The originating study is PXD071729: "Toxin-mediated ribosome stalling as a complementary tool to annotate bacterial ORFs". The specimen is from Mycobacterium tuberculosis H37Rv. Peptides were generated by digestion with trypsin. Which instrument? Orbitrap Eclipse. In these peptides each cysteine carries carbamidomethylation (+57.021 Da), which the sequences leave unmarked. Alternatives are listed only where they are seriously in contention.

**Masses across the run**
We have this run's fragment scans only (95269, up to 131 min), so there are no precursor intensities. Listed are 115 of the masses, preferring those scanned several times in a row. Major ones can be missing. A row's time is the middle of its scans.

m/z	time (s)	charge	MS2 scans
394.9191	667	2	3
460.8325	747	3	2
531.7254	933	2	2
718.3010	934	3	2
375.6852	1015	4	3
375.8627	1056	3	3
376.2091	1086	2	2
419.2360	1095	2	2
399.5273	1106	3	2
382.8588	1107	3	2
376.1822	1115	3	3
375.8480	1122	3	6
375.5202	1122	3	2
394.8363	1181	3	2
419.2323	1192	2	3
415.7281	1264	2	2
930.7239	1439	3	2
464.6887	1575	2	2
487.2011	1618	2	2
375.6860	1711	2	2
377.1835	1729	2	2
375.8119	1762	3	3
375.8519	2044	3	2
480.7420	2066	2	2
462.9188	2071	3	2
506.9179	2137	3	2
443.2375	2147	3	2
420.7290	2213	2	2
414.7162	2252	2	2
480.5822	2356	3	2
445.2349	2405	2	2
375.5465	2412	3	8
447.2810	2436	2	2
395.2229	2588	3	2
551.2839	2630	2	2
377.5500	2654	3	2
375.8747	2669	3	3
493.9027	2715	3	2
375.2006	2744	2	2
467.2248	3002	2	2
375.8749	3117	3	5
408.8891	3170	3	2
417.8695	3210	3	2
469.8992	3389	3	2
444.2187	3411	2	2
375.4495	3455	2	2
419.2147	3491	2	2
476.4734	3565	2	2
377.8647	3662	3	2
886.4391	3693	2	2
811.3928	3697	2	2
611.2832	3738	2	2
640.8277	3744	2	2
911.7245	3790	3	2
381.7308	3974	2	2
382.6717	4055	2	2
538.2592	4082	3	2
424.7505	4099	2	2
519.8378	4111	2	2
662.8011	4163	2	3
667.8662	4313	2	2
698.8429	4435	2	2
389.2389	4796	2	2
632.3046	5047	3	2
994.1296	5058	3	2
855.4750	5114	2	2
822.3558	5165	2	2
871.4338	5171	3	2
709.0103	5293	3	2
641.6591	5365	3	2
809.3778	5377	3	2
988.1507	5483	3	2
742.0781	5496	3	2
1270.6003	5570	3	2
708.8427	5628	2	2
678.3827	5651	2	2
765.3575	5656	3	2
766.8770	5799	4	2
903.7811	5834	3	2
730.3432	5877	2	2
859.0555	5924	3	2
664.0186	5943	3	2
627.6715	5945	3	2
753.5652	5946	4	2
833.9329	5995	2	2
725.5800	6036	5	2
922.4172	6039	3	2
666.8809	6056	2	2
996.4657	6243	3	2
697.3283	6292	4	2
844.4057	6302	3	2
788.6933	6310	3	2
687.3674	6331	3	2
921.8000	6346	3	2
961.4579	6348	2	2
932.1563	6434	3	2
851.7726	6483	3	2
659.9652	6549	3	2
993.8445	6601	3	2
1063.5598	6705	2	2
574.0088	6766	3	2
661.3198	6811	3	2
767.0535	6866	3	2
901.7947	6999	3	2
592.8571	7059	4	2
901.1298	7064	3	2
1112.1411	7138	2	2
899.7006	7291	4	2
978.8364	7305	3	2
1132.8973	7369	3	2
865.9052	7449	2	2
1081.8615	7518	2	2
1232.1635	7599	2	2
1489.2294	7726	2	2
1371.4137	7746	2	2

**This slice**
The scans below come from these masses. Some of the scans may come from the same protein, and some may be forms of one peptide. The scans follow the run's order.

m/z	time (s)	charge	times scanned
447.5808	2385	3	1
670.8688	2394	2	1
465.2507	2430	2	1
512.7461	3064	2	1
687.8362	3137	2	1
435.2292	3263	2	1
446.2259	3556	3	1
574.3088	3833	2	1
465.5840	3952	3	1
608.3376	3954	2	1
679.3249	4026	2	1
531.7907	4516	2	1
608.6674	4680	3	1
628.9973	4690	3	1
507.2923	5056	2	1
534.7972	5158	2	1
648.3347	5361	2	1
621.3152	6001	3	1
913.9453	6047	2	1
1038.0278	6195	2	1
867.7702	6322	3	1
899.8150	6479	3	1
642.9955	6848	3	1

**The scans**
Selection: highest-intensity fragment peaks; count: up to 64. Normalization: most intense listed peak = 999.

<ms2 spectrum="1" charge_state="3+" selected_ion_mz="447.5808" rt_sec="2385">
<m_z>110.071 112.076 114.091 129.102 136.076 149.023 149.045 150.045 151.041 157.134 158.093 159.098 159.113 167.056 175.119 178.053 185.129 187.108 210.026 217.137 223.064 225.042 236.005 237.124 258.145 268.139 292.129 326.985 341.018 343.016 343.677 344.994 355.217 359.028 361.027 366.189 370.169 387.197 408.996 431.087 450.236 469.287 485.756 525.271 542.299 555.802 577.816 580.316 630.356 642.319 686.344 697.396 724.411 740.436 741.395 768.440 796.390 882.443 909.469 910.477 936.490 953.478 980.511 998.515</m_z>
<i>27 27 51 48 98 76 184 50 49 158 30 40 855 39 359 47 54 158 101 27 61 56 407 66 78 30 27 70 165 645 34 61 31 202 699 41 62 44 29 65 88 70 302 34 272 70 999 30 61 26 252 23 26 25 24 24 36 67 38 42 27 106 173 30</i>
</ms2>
Assigned peaks: {"157.134": "internal AL-CO", "158.093": "y1-NH3", "159.113": "a2", "175.119": "y1", "185.129": "internal AL", "187.108": "b2", "258.145": "b3", "343.677": "y6++", "370.169": "y3-NH3", "387.197": "y3", "450.236": "y8++", "485.756": "y9++", "542.299": "y10++", "577.816": "y11++", "686.344": "y6", "882.443": "y8-NH3", "953.478": "y9-NH3"}
Likeliest peptide: SVALAGRPTTPDR (confidence 0.99)
From: L-lysine-epsilon aminotransferase (lat, P9WQ77)

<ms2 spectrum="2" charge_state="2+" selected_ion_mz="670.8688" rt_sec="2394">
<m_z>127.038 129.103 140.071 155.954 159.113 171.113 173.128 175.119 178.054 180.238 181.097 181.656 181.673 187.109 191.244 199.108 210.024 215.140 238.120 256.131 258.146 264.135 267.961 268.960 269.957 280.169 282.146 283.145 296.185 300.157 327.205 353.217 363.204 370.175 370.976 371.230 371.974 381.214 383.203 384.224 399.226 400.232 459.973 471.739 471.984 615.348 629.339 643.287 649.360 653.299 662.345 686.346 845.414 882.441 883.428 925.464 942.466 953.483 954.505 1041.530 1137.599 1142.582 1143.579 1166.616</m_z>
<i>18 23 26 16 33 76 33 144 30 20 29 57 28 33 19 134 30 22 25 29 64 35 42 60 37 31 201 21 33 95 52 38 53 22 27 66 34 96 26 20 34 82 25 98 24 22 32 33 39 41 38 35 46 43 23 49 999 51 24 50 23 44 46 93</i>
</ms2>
The same neutral mass as scan 1, in a different charge state and at about the same time. Recurring here: that scan's b2, b3, y1 and y6.
Assigned peaks: {"159.113": "a2", "175.119": "y1", "187.109": "b2", "258.146": "b3", "353.217": "b4-H2O", "370.175": "y3-NH3", "371.230": "b4", "686.346": "y6", "882.441": "y8-NH3", "953.483": "y9-NH3", "1137.599": "y11-NH3", "1166.616": "b12"}
Likeliest peptide: SVALAGRPTTPDR (confidence 0.90)
From: L-lysine-epsilon aminotransferase (lat, P9WQ77)

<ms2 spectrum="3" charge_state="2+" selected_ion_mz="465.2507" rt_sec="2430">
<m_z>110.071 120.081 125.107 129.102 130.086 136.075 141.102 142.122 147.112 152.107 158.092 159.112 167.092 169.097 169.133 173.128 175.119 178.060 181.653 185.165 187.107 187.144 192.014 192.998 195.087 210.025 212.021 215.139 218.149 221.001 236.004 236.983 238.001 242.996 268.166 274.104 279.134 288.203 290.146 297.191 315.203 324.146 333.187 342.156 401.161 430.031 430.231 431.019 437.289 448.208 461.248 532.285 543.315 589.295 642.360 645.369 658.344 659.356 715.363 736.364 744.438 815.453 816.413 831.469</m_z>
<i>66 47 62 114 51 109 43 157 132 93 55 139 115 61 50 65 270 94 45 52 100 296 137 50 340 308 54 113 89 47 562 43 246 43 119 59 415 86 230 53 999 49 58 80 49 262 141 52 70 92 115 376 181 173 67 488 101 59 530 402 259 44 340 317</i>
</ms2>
Assigned peaks: {"129.102": "y1-H2O", "130.086": "y1-NH3", "147.112": "y1", "187.144": "a2", "215.139": "b2", "218.149": "y2", "274.104": "internal TGD", "297.191": "y3-H2O", "315.203": "y3", "430.231": "y4", "543.315": "y5", "658.344": "y6", "715.363": "y7", "816.413": "y8"}
Likeliest peptide: LTGDIDPAK (confidence 0.99)
From: Lipoprotein LpqN (lpqN, O53780)

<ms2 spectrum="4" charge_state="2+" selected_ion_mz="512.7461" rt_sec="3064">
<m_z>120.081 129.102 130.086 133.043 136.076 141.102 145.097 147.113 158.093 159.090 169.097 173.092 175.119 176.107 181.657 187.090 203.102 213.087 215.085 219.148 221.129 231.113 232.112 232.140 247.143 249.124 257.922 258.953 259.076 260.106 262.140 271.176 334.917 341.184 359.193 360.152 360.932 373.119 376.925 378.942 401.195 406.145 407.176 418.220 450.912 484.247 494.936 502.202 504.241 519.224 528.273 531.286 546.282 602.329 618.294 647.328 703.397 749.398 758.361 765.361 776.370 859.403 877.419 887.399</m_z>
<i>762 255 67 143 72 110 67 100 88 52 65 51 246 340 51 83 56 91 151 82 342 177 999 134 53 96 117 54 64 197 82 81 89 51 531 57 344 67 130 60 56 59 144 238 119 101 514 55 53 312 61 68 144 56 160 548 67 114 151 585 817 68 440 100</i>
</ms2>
Assigned peaks: {"120.081": "immonium F", "158.093": "y1-NH3", "159.090": "immonium W", "175.119": "y1", "221.129": "a2", "231.113": "b2-H2O", "232.140": "y2", "249.124": "b2", "360.152": "b3-H2O", "401.195": "y3-NH3", "418.220": "y3", "546.282": "y4", "647.328": "y5", "758.361": "y6-H2O", "776.370": "y6", "859.403": "y7-H2O", "877.419": "y7"}
Likeliest peptide: FTETQWGR (confidence 0.99)
From: Uncharacterized protein Rv2658c (Rv2658c, P9WL47)
Likely interfering peptide: CVFVCPDK, 2+, precursor 512.73. Ions: y1 147.113, b2 260.106, y2 262.140, y3 359.193, b3 407.176, y4 519.224, y5 618.294, y6 765.361

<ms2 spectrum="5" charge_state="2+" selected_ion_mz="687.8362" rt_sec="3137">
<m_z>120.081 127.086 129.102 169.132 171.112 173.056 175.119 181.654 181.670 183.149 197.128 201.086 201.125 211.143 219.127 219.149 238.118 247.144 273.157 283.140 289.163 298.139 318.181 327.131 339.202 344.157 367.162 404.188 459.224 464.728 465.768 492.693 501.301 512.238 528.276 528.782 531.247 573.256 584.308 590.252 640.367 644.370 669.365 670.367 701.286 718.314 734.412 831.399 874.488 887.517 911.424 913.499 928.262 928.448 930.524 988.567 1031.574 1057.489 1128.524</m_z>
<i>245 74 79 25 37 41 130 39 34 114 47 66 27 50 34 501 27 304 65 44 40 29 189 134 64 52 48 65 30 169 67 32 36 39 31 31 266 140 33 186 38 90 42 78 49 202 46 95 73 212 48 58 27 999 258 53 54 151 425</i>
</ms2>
Assigned peaks: {"120.081": "immonium F", "171.112": "internal VA", "173.056": "internal GD", "175.119": "y1", "183.149": "internal PI-CO", "201.086": "internal AE", "211.143": "internal PI", "219.149": "a2", "247.144": "b2", "298.139": "internal AEP", "318.181": "b3", "339.202": "internal PIQ", "404.188": "y4", "464.728": "y9++", "590.252": "y6", "701.286": "y7-NH3", "718.314": "y7", "831.399": "y8", "911.424": "y9-NH3", "928.448": "y9", "1057.489": "y10", "1128.524": "y11"}
Likeliest peptide: FVAEPIQGEGGDR (confidence 0.99)
From: L-lysine-epsilon aminotransferase (lat, P9WQ77)

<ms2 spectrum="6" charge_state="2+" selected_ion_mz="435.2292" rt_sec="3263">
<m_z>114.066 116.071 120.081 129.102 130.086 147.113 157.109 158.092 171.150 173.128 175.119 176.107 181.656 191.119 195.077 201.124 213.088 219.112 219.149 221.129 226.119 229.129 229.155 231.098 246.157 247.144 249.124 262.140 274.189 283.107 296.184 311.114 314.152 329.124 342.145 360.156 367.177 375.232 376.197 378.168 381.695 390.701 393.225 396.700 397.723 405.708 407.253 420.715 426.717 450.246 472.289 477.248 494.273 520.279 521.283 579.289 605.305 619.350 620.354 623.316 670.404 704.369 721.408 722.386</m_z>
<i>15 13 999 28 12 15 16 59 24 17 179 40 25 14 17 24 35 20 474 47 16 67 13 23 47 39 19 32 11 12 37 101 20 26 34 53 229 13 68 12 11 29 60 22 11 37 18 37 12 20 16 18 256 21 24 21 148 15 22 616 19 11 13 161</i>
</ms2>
Assigned peaks: {"120.081": "immonium F", "157.109": "y1-H2O", "158.092": "y1-NH3", "175.119": "y1", "191.119": "internal FA-CO", "213.088": "internal ET-H2O", "219.112": "internal FA", "219.149": "a2", "221.129": "internal TF-CO", "231.098": "internal ET", "246.157": "y2", "247.144": "b2", "249.124": "internal TF", "360.156": "internal ETF-H2O", "376.197": "y3-NH3", "378.168": "internal ETF", "393.225": "y3", "426.717": "parent-NH3++", "477.248": "y4-NH3", "494.273": "y4", "605.305": "y5-H2O", "623.316": "y5", "704.369": "y6-H2O", "722.386": "y6"}
Likeliest peptide: FVETFAR (confidence 0.99)
From: L-lysine-epsilon aminotransferase (lat, P9WQ77)

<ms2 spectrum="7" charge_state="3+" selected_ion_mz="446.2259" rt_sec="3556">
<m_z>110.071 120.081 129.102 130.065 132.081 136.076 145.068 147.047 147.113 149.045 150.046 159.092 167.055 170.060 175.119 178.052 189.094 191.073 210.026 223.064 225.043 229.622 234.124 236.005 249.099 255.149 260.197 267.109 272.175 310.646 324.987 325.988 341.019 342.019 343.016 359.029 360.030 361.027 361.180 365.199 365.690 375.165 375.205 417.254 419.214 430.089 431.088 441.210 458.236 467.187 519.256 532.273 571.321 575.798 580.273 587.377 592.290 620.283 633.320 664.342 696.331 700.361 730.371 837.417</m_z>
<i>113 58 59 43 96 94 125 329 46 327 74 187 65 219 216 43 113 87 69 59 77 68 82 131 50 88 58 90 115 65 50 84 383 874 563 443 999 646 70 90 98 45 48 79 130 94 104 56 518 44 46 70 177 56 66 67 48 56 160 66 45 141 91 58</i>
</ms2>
Assigned peaks: {"110.071": "immonium H", "159.092": "immonium W", "175.119": "y1", "229.622": "y4++", "272.175": "a2", "361.180": "y3", "419.214": "y7++", "441.210": "y4-NH3", "458.236": "y4", "519.256": "y9++", "571.321": "y5", "575.798": "y10++", "700.361": "y6", "837.417": "y7"}
Likeliest peptide: WLAEHEIPADR (confidence 0.99)
From: Probable zinc metalloprotease Zmp1 (zmp1, I6X8R2)

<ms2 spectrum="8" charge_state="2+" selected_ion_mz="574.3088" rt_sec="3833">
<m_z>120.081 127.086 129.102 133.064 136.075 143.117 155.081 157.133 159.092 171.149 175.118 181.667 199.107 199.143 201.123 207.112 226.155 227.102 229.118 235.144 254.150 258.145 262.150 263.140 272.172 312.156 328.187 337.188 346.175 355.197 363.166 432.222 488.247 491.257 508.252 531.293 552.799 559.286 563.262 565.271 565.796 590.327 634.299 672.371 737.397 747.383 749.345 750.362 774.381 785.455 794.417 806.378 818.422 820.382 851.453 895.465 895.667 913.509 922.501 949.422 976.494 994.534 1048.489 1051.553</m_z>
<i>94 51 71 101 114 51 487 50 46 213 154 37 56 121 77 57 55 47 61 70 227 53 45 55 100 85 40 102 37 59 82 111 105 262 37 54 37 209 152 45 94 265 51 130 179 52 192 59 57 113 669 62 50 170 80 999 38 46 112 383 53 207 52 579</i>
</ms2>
Assigned peaks: {"136.075": "immonium Y", "175.118": "y1", "207.112": "a2", "262.150": "y2", "363.166": "b3", "488.247": "y4", "559.286": "y5", "565.796": "parent-NH3++", "672.371": "y6", "785.455": "y7", "913.509": "y8"}
Likeliest peptide: AYQLLAPESR (confidence 0.90)
From: DNA replication and repair protein RecF (recF, P9WHI9)
Likely interfering peptide: VVEAWMGAER, 2+, precursor 574.28. Ions: b2 199.143, b3 328.187, y4 432.222, y5 563.262, y6 749.345, y7 820.382, y8 949.422, y9 1048.489

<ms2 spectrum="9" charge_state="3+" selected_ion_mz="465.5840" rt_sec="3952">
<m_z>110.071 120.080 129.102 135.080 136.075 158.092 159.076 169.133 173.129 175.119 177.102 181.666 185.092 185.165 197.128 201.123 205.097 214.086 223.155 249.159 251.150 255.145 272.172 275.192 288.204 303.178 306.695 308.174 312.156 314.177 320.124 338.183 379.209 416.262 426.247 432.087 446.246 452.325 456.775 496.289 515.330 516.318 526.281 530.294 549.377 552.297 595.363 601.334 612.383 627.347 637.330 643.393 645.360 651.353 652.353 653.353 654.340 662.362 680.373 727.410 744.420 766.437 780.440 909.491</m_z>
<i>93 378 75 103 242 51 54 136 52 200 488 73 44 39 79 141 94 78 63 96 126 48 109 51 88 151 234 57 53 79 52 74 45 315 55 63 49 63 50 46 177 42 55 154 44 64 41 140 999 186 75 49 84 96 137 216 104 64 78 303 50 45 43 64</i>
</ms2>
Assigned peaks: {"110.071": "immonium H", "158.092": "y1-NH3", "159.076": "b2", "175.119": "y1", "288.204": "y2", "446.246": "y8-H2O++", "595.363": "y5", "653.353": "y12-H2O++", "662.362": "y12++", "780.440": "y7", "909.491": "y8"}
Likeliest peptide: ASDIVENAGHIIR (confidence 0.90)
From: Uncharacterized protein (Rv1893, O07739)

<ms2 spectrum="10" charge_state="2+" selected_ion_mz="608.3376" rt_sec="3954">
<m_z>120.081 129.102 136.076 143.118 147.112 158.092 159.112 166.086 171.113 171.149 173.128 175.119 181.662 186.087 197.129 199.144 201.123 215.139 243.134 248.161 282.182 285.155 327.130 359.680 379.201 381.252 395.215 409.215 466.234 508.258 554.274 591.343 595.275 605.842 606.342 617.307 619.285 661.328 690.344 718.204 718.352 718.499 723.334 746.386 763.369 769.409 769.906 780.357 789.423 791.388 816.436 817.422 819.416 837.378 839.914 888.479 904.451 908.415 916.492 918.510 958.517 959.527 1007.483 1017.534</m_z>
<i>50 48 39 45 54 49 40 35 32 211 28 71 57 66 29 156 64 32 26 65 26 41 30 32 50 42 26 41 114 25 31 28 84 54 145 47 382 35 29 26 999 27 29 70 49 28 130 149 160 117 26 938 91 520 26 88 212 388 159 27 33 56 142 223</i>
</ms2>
Assigned peaks: {"143.118": "internal LG-CO", "158.092": "y1-NH3", "171.113": "internal LG", "171.149": "a2", "173.128": "internal LS-CO", "175.119": "y1", "199.144": "b2", "201.123": "internal LS", "285.155": "internal NLG", "359.680": "y7++", "381.252": "b4-H2O", "409.215": "y8++", "661.328": "y6", "718.352": "y7", "817.422": "y8", "904.451": "y9", "1017.534": "y10"}
Likeliest peptide: VVLSVGSNLGDR (confidence 0.99)
From: 2-amino-4-hydroxy-6-hydroxymethyldihydropteridine pyrophosphokinase (folK, P9WNC7)
Likely interfering peptide: AREFDVVVAGGQESMTK, 3+, precursor 608.64. Ions: y1 147.112, y2 248.161, y3 379.201, y4 466.234, y5 595.275, b5 619.285, y6 723.334, y7 780.357, y8 837.378, y9 908.415, b8 916.492, y10 1007.483

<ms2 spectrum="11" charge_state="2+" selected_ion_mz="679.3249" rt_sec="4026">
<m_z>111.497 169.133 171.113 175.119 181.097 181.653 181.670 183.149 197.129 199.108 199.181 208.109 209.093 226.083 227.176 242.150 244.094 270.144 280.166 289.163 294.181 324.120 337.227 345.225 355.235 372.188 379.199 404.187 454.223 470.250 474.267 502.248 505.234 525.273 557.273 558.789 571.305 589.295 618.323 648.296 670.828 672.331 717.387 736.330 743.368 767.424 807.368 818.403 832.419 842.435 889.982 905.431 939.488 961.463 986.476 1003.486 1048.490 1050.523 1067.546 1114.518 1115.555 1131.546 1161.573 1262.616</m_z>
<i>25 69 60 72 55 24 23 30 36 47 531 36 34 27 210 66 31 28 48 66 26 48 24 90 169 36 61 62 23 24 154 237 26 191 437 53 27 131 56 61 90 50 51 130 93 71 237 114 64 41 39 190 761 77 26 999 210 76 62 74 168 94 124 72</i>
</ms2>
Assigned peaks: none made
Likeliest peptide: no confident match
Several fragments fit a peptide of similar m/z: LIQPVAM[Oxidation]DEGLR, 2+, precursor 679.36. Ions: y1 175.119, b2 227.176, y3 345.225, b3 355.235, y4 474.267, y5 589.295, y6 736.330, y7 807.368, y9 1003.486, y10 1131.546

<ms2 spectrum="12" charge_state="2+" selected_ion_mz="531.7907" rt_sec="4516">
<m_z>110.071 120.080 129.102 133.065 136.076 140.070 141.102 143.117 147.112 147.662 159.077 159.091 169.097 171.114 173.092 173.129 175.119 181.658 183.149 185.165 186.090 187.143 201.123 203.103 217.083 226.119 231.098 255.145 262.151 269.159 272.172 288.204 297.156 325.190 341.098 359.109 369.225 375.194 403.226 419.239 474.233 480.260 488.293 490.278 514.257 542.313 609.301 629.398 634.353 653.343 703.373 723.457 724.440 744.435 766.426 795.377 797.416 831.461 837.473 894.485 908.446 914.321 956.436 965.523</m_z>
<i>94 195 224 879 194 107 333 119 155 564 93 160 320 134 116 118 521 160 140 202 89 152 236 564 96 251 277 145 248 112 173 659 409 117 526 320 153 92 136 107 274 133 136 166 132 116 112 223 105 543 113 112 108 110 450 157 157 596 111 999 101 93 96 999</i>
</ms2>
Assigned peaks: {"120.080": "immonium F", "136.076": "immonium Y", "141.102": "a2", "169.097": "b2", "175.119": "y1", "226.119": "b3", "255.145": "y2-NH3", "269.159": "a4", "272.172": "y2", "297.156": "b4", "419.239": "y3", "490.278": "y4", "653.343": "y5", "766.426": "y6", "894.485": "y8", "965.523": "y9"}
Likeliest peptide: PAGALYAFPR (confidence 0.99)
From: Alanine aminotransferase (aspC, P9WQ91)

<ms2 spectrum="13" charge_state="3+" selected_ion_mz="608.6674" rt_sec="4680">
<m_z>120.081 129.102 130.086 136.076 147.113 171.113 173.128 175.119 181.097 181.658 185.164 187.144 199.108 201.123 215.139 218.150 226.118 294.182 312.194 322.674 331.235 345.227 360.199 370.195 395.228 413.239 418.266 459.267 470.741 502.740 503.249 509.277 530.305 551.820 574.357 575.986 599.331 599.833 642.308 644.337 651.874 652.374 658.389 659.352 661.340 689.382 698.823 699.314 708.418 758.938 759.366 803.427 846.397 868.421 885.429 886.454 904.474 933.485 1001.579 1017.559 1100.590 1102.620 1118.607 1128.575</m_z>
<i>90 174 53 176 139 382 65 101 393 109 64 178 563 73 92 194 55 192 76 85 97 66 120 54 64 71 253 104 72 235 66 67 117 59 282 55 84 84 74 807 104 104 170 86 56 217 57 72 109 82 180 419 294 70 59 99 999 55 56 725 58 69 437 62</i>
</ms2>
Assigned peaks: {"136.076": "immonium Y", "175.119": "y1", "551.820": "y10++", "599.833": "y11-NH3++", "651.874": "y12++", "652.374": "y12++ M+1", "658.389": "y6", "708.418": "y13++", "758.938": "y14++", "1001.579": "y9", "1102.620": "y10"}
Likeliest peptide: SGYTLSLTNTKPTITAR (confidence 0.90)
From: L-lysine-epsilon aminotransferase (lat, P9WQ77)
Likely interfering peptide: RVVVSKDDTVIVDGGGTAEAVANR, 4+, precursor 607.83. Ions: y3 360.199, y4 459.267, y5 530.305, y6 659.352

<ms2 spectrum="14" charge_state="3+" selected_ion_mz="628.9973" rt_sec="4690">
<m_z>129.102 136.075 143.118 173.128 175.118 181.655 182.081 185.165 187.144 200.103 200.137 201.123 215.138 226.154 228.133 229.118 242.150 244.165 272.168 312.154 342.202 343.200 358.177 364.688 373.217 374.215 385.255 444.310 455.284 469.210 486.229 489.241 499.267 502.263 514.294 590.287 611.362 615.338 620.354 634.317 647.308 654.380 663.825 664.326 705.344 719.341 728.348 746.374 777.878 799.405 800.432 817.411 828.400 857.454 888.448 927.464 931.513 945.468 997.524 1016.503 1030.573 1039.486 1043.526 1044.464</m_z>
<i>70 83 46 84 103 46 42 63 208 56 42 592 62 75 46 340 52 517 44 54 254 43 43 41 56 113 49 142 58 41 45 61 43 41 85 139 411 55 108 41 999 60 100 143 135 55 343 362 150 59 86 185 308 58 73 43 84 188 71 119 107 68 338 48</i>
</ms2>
Assigned peaks: {"175.118": "y1", "200.103": "internal QA", "201.123": "a2", "228.133": "internal AVG", "229.118": "b2", "242.150": "internal IQ", "342.202": "b3", "364.688": "y7-H2O++", "374.215": "y3", "455.284": "b4", "489.241": "y4", "590.287": "y5", "647.308": "y6", "654.380": "b6", "746.374": "y7", "799.405": "y8-H2O", "817.411": "y8", "888.448": "y9", "927.464": "y10-H2O", "945.468": "y10", "997.524": "b10", "1016.503": "y11"}
Likeliest peptide: DLIIQASQAGAAVGTDAQR (confidence 0.99)
From: Probable zinc metalloprotease Zmp1 (zmp1, I6X8R2)

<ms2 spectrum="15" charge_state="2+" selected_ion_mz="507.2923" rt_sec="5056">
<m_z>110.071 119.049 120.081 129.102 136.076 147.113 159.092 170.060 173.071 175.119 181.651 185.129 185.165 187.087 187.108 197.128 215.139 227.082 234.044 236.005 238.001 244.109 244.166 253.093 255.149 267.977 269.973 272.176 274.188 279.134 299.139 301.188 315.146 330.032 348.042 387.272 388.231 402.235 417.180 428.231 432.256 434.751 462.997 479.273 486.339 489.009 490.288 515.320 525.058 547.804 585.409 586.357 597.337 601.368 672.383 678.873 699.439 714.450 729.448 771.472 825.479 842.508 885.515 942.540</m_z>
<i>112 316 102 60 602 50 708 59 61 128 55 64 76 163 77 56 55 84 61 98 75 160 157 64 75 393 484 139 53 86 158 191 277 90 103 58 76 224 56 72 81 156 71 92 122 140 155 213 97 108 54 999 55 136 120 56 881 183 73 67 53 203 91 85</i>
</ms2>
Assigned peaks: {"129.102": "y1-H2O", "147.113": "y1", "159.092": "immonium W", "244.166": "y2", "301.188": "y3", "315.146": "b3", "402.235": "y4", "428.231": "b4", "434.751": "y8-NH3++", "515.320": "y5", "586.357": "y6", "699.439": "y7", "885.515": "y8", "942.540": "y9"}
Likeliest peptide: AGWLAITGPK (confidence 0.99)
From: Alanine aminotransferase (aspC, P9WQ91)
Likely interfering peptide: YYVDHQLDVIVR, 3+, precursor 507.27. Ions: y1 175.119, y2 274.188, y3 387.272, y4 486.339, y5 601.368, y6 714.450, y7 842.508

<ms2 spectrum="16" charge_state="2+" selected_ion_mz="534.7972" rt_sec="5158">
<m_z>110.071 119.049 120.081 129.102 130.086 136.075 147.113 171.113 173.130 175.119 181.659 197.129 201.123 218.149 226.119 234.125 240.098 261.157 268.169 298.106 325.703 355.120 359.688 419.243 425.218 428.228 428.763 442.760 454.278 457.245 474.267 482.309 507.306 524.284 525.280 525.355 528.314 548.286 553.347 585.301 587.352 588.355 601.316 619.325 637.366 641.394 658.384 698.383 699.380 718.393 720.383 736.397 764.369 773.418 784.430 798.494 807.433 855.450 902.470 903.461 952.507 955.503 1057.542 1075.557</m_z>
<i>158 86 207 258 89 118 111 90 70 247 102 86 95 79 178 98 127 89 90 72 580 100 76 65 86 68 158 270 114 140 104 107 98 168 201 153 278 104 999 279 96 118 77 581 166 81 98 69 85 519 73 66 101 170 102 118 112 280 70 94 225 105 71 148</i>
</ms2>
Assigned peaks: {"120.081": "immonium F", "136.075": "immonium Y", "171.113": "b2", "175.119": "y1", "425.218": "y3", "524.284": "y4", "637.366": "y5", "784.430": "y6", "955.503": "y8"}
Likeliest peptide: LGNFLVSYR (confidence 0.90)
From: Alanine aminotransferase (aspC, P9WQ91)
Likely interfering peptide: NKLNDLEDALQQAK, 3+, precursor 533.95. Ions: y1 147.113, y2 218.149, y4 474.267, b5 585.301, y5 587.352, y6 658.384, b6 698.383, y7 773.418

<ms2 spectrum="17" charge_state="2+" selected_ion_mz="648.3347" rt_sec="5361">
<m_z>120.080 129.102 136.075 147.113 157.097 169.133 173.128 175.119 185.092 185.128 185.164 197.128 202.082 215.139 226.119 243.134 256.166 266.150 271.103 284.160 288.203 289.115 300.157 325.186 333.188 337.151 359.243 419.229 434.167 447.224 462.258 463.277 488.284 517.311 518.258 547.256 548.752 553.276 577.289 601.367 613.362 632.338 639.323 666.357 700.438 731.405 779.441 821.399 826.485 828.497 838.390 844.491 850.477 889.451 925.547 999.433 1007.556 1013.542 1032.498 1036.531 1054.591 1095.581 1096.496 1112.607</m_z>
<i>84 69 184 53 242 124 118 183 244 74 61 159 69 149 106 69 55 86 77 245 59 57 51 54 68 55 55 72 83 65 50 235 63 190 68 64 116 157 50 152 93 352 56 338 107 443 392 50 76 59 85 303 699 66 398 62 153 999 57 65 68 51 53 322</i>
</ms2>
Assigned peaks: {"136.075": "immonium Y", "175.119": "y1", "202.082": "b3", "271.103": "b4-H2O", "289.115": "b4", "300.157": "internal DAI", "333.188": "y3", "434.167": "b5-H2O", "517.311": "y5", "547.256": "b6-H2O", "632.338": "y6", "639.323": "parent-H2O++", "731.405": "y7", "826.485": "y8-H2O", "844.491": "y8", "1007.556": "y9"}
Likeliest peptide: SGGSYLVDAITGR (confidence 0.99)
From: L-lysine-epsilon aminotransferase (lat, P9WQ77)
Likely interfering peptide: SPVYALINTYR, 2+, precursor 648.85. Ions: b2 185.092, b3 284.160, b4 447.224, y4 553.276, y5 666.357, y6 779.441, y7 850.477, y8 1013.542, y9 1112.607

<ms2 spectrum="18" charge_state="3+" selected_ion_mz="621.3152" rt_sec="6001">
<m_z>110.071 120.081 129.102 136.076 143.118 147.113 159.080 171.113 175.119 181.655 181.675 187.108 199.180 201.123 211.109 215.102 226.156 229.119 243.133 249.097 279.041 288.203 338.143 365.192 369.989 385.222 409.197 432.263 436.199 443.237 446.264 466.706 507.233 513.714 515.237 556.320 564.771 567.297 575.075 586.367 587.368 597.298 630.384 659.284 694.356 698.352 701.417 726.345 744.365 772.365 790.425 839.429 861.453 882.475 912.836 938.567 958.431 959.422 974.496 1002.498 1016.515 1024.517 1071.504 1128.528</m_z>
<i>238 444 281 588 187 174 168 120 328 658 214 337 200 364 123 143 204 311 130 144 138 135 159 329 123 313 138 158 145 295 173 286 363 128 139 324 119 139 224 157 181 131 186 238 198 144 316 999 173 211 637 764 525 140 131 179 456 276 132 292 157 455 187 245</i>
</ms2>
Assigned peaks: {"110.071": "immonium H", "120.081": "immonium F", "175.119": "y1", "249.097": "b2-H2O", "338.143": "b3", "436.199": "y3", "443.237": "y4-CH4SO", "507.233": "y4", "556.320": "y5-CH4SO", "564.771": "b11++", "659.284": "b6", "744.365": "a7", "772.365": "b7", "790.425": "y7", "958.431": "b9", "1071.504": "b10", "1128.528": "b11"}
Likeliest peptide: EHASSFIEGIGLLANM[Oxidation]R at M+1 (confidence 0.99)
From: Alanine aminotransferase (aspC, P9WQ91)

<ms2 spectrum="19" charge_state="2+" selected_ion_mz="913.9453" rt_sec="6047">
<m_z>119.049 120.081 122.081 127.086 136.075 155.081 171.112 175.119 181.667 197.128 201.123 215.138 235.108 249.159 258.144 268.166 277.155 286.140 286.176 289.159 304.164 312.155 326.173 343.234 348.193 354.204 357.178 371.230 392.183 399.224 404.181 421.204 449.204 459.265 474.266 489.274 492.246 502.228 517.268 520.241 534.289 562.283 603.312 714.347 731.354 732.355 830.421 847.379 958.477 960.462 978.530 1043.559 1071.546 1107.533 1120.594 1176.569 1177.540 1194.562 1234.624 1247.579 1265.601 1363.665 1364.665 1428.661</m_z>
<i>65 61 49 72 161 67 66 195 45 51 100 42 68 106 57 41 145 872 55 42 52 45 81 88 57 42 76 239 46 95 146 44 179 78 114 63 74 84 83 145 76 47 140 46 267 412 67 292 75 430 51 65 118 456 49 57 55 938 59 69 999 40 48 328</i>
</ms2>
Assigned peaks: {"120.081": "immonium F", "136.075": "immonium Y", "171.112": "b2", "175.119": "y1", "235.108": "internal YA", "249.159": "internal LY-CO", "258.144": "a3", "277.155": "internal LY", "286.140": "b3", "304.164": "y2", "348.193": "internal LYA", "371.230": "a4", "392.183": "internal DLY", "399.224": "b4", "449.204": "internal GDLY", "474.266": "y4", "534.289": "a5", "562.283": "b5", "603.312": "y5", "714.347": "y6-H2O", "732.355": "y6", "847.379": "y7", "960.462": "y8", "1107.533": "y9", "1177.540": "y10-NH3", "1194.562": "y10", "1247.579": "y11-H2O", "1265.601": "y11", "1428.661": "y12"}
Likeliest peptide: IGDLYASFLDEEAVER (confidence 0.99)
From: Probable zinc metalloprotease Zmp1 (zmp1, I6X8R2)

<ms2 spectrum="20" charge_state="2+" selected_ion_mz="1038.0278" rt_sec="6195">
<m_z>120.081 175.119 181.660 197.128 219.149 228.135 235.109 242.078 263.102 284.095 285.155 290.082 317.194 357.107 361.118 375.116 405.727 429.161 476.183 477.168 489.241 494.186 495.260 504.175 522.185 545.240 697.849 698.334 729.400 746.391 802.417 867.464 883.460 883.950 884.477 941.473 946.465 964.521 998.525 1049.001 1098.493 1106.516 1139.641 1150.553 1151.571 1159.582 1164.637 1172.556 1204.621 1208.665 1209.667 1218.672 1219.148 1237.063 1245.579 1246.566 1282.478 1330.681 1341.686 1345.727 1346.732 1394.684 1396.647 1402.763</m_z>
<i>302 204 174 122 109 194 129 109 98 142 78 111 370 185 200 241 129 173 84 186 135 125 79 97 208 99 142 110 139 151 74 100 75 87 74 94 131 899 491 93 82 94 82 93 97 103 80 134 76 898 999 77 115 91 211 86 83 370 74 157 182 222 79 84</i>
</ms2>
Assigned peaks: {"120.081": "immonium F", "175.119": "y1", "228.135": "b2", "495.260": "b5-NH3", "697.849": "y12++", "746.391": "y6", "946.465": "y8", "1150.553": "y10", "1330.681": "y12-CH4SO", "1394.684": "y12"}
Likeliest peptide: LNIGNPAPFGFEAPDVIM[Oxidation]R at M+1 (confidence 0.75); else another sequence or form (confidence 0.25)
From: Alanine aminotransferase (aspC, P9WQ91), if the peptide is right

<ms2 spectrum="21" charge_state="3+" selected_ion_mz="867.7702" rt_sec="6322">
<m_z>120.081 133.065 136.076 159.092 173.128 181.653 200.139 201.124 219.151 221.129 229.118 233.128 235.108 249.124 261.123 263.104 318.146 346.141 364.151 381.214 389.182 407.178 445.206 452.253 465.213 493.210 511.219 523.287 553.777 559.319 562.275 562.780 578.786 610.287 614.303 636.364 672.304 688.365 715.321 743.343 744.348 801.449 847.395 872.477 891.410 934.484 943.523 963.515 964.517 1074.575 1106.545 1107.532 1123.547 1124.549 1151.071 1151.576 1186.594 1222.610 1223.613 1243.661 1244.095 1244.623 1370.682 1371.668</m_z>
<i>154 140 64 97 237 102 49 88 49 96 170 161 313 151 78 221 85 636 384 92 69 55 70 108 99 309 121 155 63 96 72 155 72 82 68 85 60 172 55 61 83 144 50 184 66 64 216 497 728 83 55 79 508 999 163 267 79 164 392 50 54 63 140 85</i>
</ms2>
Assigned peaks: {"136.076": "immonium Y", "201.124": "a2", "229.118": "b2", "559.319": "y5", "688.365": "y6", "801.449": "y7", "872.477": "y8", "891.410": "b17-H2O++", "943.523": "y9", "1074.575": "y10", "1151.071": "y21++", "1151.576": "y21++ M+1", "1186.594": "y22++", "1244.095": "y23++", "1371.668": "y13"}
Likeliest peptide: IDAPYMRPGLDEPAMAALEAEALR at M+1 (confidence 0.90)
From: L-lysine-epsilon aminotransferase (lat, P9WQ77)

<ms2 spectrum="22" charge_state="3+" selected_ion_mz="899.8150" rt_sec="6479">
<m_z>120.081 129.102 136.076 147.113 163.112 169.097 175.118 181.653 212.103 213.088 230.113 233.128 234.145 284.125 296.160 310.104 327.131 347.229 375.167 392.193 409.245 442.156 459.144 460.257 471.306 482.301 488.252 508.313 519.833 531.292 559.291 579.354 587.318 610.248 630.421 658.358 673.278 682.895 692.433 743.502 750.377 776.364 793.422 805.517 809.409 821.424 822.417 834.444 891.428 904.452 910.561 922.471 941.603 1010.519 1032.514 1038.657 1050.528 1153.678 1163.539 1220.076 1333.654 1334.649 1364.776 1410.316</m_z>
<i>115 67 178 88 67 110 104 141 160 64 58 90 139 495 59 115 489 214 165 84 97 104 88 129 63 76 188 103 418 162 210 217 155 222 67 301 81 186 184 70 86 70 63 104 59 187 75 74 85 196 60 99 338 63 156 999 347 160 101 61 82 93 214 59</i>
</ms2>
Assigned peaks: {"129.102": "y1-H2O", "136.076": "immonium Y", "147.113": "y1", "169.097": "b2", "212.103": "internal PN", "213.088": "internal DP", "230.113": "internal TQ", "234.145": "y2", "284.125": "internal PAD", "296.160": "internal PPT", "327.131": "internal DPN", "347.229": "y3", "375.167": "internal PYGG", "409.245": "internal PPTI", "442.156": "internal DPND", "471.306": "y9++", "482.301": "internal PTIVA", "488.252": "internal PYGGI", "508.313": "internal PPTIV", "519.833": "y10++", "531.292": "a6", "559.291": "b6", "579.354": "internal PPTIVA", "587.318": "internal PYGGIV", "610.248": "internal PADPND", "630.421": "y6", "658.358": "b7", "682.895": "y13++", "743.502": "y7", "793.422": "a8", "821.424": "b8", "904.452": "b9-H2O", "922.471": "b9", "941.603": "y9", "1032.514": "b10-H2O", "1038.657": "y10", "1050.528": "b10", "1153.678": "y11", "1333.654": "b13", "1334.649": "b13 M+1", "1364.776": "y13"}
Likeliest peptide: APYGGIVYTQPADPNDPPTIVAILSK (confidence 0.90)
From: Lipoprotein LpqN (lpqN, O53780)

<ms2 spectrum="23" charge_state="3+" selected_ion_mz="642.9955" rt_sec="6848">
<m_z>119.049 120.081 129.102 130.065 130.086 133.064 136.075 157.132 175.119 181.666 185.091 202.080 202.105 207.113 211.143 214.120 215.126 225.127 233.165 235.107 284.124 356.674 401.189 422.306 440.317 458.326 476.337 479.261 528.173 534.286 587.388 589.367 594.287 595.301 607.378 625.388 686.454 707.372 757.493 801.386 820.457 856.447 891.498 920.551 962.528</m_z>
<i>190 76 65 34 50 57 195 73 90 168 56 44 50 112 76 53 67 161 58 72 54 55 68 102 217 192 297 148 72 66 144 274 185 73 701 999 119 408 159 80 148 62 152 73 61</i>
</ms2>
Assigned peaks: {"120.081": "immonium F", "129.102": "y1-H2O", "130.086": "y1-NH3", "136.075": "immonium Y", "207.113": "a2", "214.120": "internal AAA", "235.107": "b2", "479.261": "y5", "594.287": "y6", "707.372": "y7", "820.457": "y8", "891.498": "y9", "962.528": "y10"}
Likeliest peptide: YAPISEMTAAAILDGFGAK at M+1 (confidence 0.90)
From: Uncharacterized protein Rv2658c (Rv2658c, P9WL47)

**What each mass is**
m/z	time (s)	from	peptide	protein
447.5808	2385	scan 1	SVALAGRPTTPDR	lat
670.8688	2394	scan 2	SVALAGRPTTPDR	lat
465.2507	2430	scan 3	LTGDIDPAK	lpqN
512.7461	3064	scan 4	FTETQWGR	Rv2658c
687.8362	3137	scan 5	FVAEPIQGEGGDR	lat
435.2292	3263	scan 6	FVETFAR	lat
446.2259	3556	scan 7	WLAEHEIPADR	zmp1
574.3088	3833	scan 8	AYQLLAPESR	recF
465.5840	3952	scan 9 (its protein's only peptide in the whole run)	ASDIVENAGHIIR	Uncharacterized protein (O07739) (rests on one peptide)
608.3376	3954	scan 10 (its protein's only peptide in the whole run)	VVLSVGSNLGDR	folK (rests on one peptide)
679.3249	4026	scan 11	unknown	-
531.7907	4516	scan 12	PAGALYAFPR	aspC
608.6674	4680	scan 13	SGYTLSLTNTKPTITAR	lat
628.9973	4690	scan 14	DLIIQASQAGAAVGTDAQR	zmp1
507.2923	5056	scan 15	AGWLAITGPK	aspC
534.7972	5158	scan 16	LGNFLVSYR	aspC
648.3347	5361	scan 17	SGGSYLVDAITGR	lat
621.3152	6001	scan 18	EHASSFIEGIGLLANM[Oxidation]R at M+1	aspC
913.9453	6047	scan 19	IGDLYASFLDEEAVER	zmp1
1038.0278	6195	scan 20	LNIGNPAPFGFEAPDVIM[Oxidation]R at M+1 (uncertain)	aspC, if the peptide is right
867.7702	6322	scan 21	IDAPYMRPGLDEPAMAALEAEALR at M+1	lat
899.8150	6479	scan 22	APYGGIVYTQPADPNDPPTIVAILSK	lpqN
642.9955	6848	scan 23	YAPISEMTAAAILDGFGAK at M+1	Rv2658c

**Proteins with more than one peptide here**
- Scans 1, 2, 5, 6, 13, 17 and 21: 6 peptides of L-lysine-epsilon aminotransferase (lat, P9WQ77). These scans cover residues 7-19, 42-54, 106-112, 171-187, 196-219 and 235-247 of its 449 residues.
- Scans 3 and 22: 2 peptides of Lipoprotein LpqN (lpqN, O53780). These scans cover residues 102-136 of its 228 residues.
- Scans 4 and 23: 2 peptides of Uncharacterized protein Rv2658c (Rv2658c, P9WL47). These scans cover residues 43-50 and 64-82 of its 120 residues.
- Scans 7, 14 and 19: 3 peptides of Probable zinc metalloprotease Zmp1 (zmp1, I6X8R2). These scans cover residues 32-42 and 61-95 of its 663 residues.
- Scans 12, 15, 16 and 18: 4 peptides of Alanine aminotransferase (aspC, P9WQ91). These scans cover residues 274-300, 353-362 and 420-428 of its 429 residues. Scan 20 may belong here too.